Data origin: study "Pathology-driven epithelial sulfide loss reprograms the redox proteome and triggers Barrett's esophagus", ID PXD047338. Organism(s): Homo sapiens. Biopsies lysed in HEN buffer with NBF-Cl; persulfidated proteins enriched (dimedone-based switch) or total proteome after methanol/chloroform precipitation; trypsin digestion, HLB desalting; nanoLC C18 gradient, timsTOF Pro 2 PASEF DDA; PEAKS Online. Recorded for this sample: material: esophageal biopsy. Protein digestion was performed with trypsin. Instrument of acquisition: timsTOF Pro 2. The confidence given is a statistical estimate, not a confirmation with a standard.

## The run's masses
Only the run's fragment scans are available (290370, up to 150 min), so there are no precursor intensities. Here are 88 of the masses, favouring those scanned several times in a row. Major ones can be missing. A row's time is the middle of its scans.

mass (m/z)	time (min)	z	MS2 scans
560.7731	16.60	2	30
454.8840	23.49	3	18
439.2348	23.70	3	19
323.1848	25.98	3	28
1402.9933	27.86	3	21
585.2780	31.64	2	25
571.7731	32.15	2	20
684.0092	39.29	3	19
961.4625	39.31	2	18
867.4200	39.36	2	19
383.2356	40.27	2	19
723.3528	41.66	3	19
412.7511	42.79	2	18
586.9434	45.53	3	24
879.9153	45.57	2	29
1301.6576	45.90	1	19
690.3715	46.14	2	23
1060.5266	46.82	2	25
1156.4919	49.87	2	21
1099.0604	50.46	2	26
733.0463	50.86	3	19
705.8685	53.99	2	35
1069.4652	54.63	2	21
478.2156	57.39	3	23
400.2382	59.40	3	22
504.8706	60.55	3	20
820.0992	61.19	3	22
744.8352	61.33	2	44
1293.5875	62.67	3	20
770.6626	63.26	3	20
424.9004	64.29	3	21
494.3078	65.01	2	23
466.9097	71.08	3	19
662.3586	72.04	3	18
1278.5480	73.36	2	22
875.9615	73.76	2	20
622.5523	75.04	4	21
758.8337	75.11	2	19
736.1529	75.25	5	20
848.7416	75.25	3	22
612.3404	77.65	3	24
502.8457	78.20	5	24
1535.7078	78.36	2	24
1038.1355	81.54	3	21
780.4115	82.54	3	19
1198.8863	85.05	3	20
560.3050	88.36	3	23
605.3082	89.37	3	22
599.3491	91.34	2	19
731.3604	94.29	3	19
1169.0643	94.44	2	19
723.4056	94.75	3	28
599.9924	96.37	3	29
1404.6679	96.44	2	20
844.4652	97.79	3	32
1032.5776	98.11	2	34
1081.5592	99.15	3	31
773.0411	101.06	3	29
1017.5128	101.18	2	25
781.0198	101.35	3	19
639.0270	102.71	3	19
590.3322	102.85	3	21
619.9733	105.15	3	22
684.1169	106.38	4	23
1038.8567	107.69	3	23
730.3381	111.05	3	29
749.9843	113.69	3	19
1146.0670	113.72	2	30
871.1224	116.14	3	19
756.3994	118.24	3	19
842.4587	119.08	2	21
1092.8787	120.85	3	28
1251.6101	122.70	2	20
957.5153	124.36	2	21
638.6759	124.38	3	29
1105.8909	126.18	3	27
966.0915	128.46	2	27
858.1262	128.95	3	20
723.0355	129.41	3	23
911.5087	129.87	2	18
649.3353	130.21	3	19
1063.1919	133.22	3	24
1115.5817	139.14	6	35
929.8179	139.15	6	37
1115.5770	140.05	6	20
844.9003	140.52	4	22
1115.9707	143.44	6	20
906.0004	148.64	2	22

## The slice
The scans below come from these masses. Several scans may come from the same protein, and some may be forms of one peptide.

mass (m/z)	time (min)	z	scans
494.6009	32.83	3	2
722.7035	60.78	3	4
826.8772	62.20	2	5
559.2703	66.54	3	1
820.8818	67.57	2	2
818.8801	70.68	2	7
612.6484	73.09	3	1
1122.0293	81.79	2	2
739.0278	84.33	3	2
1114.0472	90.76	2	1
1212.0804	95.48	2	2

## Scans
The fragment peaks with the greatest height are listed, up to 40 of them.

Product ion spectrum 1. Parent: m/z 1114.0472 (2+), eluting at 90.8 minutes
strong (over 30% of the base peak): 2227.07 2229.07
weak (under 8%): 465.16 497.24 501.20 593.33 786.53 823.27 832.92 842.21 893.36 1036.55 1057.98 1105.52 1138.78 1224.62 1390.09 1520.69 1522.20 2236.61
Leading candidate: M[Dioxidation]ATEVAADALGEEWKGYVVR, probability 0.35
From: Small ribosomal subunit protein eS6 (RPS6, P62753), if the peptide is right
Annotated peaks: 465.16 -> b4; 593.33 -> y5; 1036.55 -> y8; 1105.52 -> parent-NH3²⁺; 2227.07 -> parent

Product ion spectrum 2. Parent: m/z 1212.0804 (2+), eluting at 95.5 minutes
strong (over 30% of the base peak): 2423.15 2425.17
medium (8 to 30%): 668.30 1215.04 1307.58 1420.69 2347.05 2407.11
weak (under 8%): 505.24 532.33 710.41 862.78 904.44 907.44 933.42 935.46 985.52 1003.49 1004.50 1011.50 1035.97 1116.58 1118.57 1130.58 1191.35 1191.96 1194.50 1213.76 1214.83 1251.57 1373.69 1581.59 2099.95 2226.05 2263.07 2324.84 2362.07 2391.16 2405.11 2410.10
Leading candidate: AVYVVDDAAVLGAEDPAVYGDSAR, probability 0.90
From: Protein KTI12 homolog (KTI12, Q96EK9)
Annotated peaks: 505.24 -> y5; 668.30 -> y6; 904.44 -> b9; 935.46 -> y9; 1003.49 -> b10; 1116.58 -> b11; 1307.58 -> y13; 1373.69 -> b14

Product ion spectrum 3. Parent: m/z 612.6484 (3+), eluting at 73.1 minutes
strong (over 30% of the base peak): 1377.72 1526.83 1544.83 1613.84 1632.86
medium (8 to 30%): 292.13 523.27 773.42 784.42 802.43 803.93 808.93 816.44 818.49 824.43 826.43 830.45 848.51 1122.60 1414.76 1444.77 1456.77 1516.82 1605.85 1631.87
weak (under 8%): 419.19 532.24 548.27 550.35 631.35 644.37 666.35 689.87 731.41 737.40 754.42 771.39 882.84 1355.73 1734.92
Leading candidate: TSGFRPIAKPAYSPASW, probability 0.50
From: Plakophilin-3 (PKP3, Q9Y446), if the peptide is right
Annotated peaks: 292.13 -> y2; 532.24 -> b5-NH3; 737.40 -> b14²⁺; 816.44 -> b16²⁺; 824.43 -> y15²⁺; 830.45 -> b8; 1456.77 -> b14-NH3; 1526.83 -> b15-H2O; 1544.83 -> b15; 1613.84 -> b16-H2O; 1631.87 -> b16; 1734.92 -> y16

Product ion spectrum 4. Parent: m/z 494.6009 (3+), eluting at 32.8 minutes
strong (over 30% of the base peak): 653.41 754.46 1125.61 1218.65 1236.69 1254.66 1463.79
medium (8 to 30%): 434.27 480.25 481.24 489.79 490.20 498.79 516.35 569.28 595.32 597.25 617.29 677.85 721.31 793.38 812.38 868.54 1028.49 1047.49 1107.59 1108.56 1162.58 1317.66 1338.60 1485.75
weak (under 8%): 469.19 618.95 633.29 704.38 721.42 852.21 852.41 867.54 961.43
Leading candidate: QVEEELTHLQKK, probability 0.99
From: Isoform 2 of Tropomyosin alpha-4 chain (TPM4, P67936-2)
Annotated peaks: 434.27 -> y7²⁺; 469.19 -> b4-NH3; 480.25 -> THLQ internal; 489.79 -> y8-H2O²⁺; 498.79 -> y8²⁺; 516.35 -> y4; 597.25 -> b5-H2O; 653.41 -> y5; 754.46 -> y6; 867.54 -> y7; 1254.66 -> y10; 1317.66 -> b11-H2O

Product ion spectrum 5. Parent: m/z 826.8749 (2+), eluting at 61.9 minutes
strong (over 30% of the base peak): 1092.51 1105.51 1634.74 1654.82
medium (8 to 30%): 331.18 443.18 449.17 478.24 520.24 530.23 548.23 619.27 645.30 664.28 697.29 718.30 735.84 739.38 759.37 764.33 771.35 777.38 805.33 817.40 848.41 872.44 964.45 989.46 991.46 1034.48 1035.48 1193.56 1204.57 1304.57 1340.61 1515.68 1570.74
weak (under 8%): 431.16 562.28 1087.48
Leading candidate: M[Oxidation]ATEVAADALGEEW[Oxidation]K, probability 0.75
From: Small ribosomal subunit protein eS6 (RPS6, P62753), if the peptide is right
Annotated peaks: 331.18 -> y2-H2O; 431.16 -> b4-H2O; 449.17 -> b4; 478.24 -> y3; 520.24 -> a5; 530.23 -> b5-H2O; 548.23 -> b5; 619.27 -> b6; 664.28 -> y5; 759.37 -> y6-H2O; 777.38 -> y6; 805.33 -> b8; 848.41 -> y7; 989.46 -> b10; 1034.48 -> y9; 1087.48 -> y10-H2O; 1105.51 -> y10; 1204.57 -> y11; 1304.57 -> b13

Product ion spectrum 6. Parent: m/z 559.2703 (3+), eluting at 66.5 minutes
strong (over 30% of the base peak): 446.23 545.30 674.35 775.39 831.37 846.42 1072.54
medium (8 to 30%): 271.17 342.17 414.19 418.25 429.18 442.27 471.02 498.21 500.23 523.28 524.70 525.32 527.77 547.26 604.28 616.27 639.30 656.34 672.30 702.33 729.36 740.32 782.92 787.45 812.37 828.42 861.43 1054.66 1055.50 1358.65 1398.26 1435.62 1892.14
Leading candidate: AGGLDW[Trp->Kynurenin]PEATEVSPSR, probability 0.40
From: Plakophilin-3 (PKP3, Q9Y446), if the peptide is right
Annotated peaks: 342.17 -> y3-NH3; 446.23 -> y4; 527.77 -> y10-H2O²⁺; 545.30 -> y5; 604.28 -> b6; 656.34 -> y6-H2O; 674.35 -> y6; 775.39 -> y7; 812.37 -> b8-H2O; 828.42 -> y8-H2O; 846.42 -> y8; 1055.50 -> y10-NH3; 1072.54 -> y10

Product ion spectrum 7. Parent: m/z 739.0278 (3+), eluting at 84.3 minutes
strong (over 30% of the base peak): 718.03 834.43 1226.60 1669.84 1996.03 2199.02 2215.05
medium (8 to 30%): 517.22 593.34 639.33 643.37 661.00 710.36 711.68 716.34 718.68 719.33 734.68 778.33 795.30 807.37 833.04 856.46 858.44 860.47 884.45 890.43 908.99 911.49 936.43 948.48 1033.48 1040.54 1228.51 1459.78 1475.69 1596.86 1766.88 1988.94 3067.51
Leading candidate: M[Oxidation]ATEVAADALGEEW[Trp->Kynurenin]KGYVVR, probability 0.40
From: Small ribosomal subunit protein eS6 (RPS6, P62753), if the peptide is right
Annotated peaks: 593.34 -> y5; 834.43 -> y15²⁺; 911.49 -> y7; 948.48 -> y17²⁺; 1040.54 -> y8; 1226.60 -> y10; 1766.88 -> y16; 2215.05 -> parent

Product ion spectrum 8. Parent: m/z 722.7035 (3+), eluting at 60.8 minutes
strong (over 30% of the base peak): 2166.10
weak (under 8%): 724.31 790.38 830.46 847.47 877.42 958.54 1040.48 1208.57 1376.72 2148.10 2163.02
Leading candidate: TSGFRPIAKPAYSPASWSSR, probability 0.90
From: Plakophilin-3 (PKP3, Q9Y446)
Annotated peaks: 790.38 -> y7; 830.46 -> b8; 877.42 -> y8; 958.54 -> b9; 1040.48 -> y9; 1208.57 -> y11; 1376.72 -> b13; 2166.10 -> parent

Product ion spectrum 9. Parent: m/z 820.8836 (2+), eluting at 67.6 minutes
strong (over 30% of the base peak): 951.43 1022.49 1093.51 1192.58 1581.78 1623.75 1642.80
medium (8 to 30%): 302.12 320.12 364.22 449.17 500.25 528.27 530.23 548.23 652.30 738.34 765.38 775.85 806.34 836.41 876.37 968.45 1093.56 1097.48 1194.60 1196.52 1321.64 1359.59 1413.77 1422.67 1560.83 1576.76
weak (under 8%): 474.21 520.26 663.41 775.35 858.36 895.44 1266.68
Leading candidate: M[Oxidation]ATEVAADALGEEW[Trp->Kynurenin]K, probability 0.85
From: Small ribosomal subunit protein eS6 (RPS6, P62753)
Annotated peaks: 320.12 -> b3; 449.17 -> b4; 530.23 -> b5-H2O; 548.23 -> b5; 652.30 -> y5; 738.34 -> y14-H2O²⁺; 765.38 -> y6; 836.41 -> y7; 858.36 -> b9-H2O; 876.37 -> b9; 951.43 -> y8; 1022.49 -> y9; 1093.51 -> y10; 1192.58 -> y11; 1321.64 -> y12; 1422.67 -> y13

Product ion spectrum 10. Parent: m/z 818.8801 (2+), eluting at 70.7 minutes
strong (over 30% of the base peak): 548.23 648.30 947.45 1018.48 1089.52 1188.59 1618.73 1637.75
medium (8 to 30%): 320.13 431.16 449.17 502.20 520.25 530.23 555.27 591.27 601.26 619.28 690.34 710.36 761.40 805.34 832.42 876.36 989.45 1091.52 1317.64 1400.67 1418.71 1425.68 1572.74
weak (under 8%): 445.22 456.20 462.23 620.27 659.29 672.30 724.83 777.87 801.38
Compared with scan 9, this peptide measures about 4.01 Da lighter. Recurring here: scan 9's b3, b4, b5 and b9. Shifted by that mass: scan 9's y5 to 648.30, y7 to 832.42, y8 to 947.45, y9 to 1018.48, y10 to 1089.52.
Leading candidate: M[Oxidation]ATEVAADALGEEWK, probability 0.99
From: Small ribosomal subunit protein eS6 (RPS6, P62753)
Annotated peaks: 320.13 -> b3; 431.16 -> b4-H2O; 449.17 -> b4; 462.23 -> y3; 530.23 -> b5-H2O; 548.23 -> b5; 555.27 -> b6-CH4SO; 591.27 -> y4; 601.26 -> b6-H2O; 619.28 -> b6; 648.30 -> y5; 672.30 -> b7-H2O; 805.34 -> b8; 832.42 -> y7; 876.36 -> b9; 947.45 -> y8; 989.45 -> b10; 1018.48 -> y9; 1089.52 -> y10; 1188.59 -> y11; 1317.64 -> y12; 1400.67 -> y13-H2O

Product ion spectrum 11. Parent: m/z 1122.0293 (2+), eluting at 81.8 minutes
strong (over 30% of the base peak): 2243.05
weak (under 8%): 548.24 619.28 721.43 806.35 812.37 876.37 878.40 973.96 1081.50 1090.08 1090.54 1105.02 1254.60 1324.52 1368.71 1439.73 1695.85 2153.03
Leading candidate: M[Oxidation]ATEVAADALGEEW[Dioxidation]KGYVVR, probability 0.35
From: Small ribosomal subunit protein eS6 (RPS6, P62753), if the peptide is right
Annotated peaks: 548.24 -> b5; 619.28 -> b6; 721.43 -> y6; 876.37 -> b9; 1254.60 -> y10; 1695.85 -> y15; 2243.05 -> parent

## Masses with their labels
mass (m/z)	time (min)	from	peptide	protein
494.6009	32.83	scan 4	QVEEELTHLQKK	TPM4
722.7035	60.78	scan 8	TSGFRPIAKPAYSPASWSSR	PKP3
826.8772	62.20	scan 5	M[Oxidation]ATEVAADALGEEW[Oxidation]K (uncertain)	RPS6, if the peptide is right
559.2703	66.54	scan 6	AGGLDW[Trp->Kynurenin]PEATEVSPSR (only a guess)	PKP3, if the peptide is right
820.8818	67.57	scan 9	M[Oxidation]ATEVAADALGEEW[Trp->Kynurenin]K	RPS6
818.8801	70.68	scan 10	M[Oxidation]ATEVAADALGEEWK	RPS6
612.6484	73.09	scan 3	TSGFRPIAKPAYSPASW (only a guess)	PKP3, if the peptide is right
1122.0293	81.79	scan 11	M[Oxidation]ATEVAADALGEEW[Dioxidation]KGYVVR (only a guess)	RPS6, if the peptide is right
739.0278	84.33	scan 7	M[Oxidation]ATEVAADALGEEW[Trp->Kynurenin]KGYVVR (only a guess)	RPS6, if the peptide is right
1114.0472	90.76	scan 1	M[Dioxidation]ATEVAADALGEEWKGYVVR (only a guess)	RPS6, if the peptide is right
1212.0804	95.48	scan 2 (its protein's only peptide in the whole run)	AVYVVDDAAVLGAEDPAVYGDSAR	KTI12 (rests on one peptide)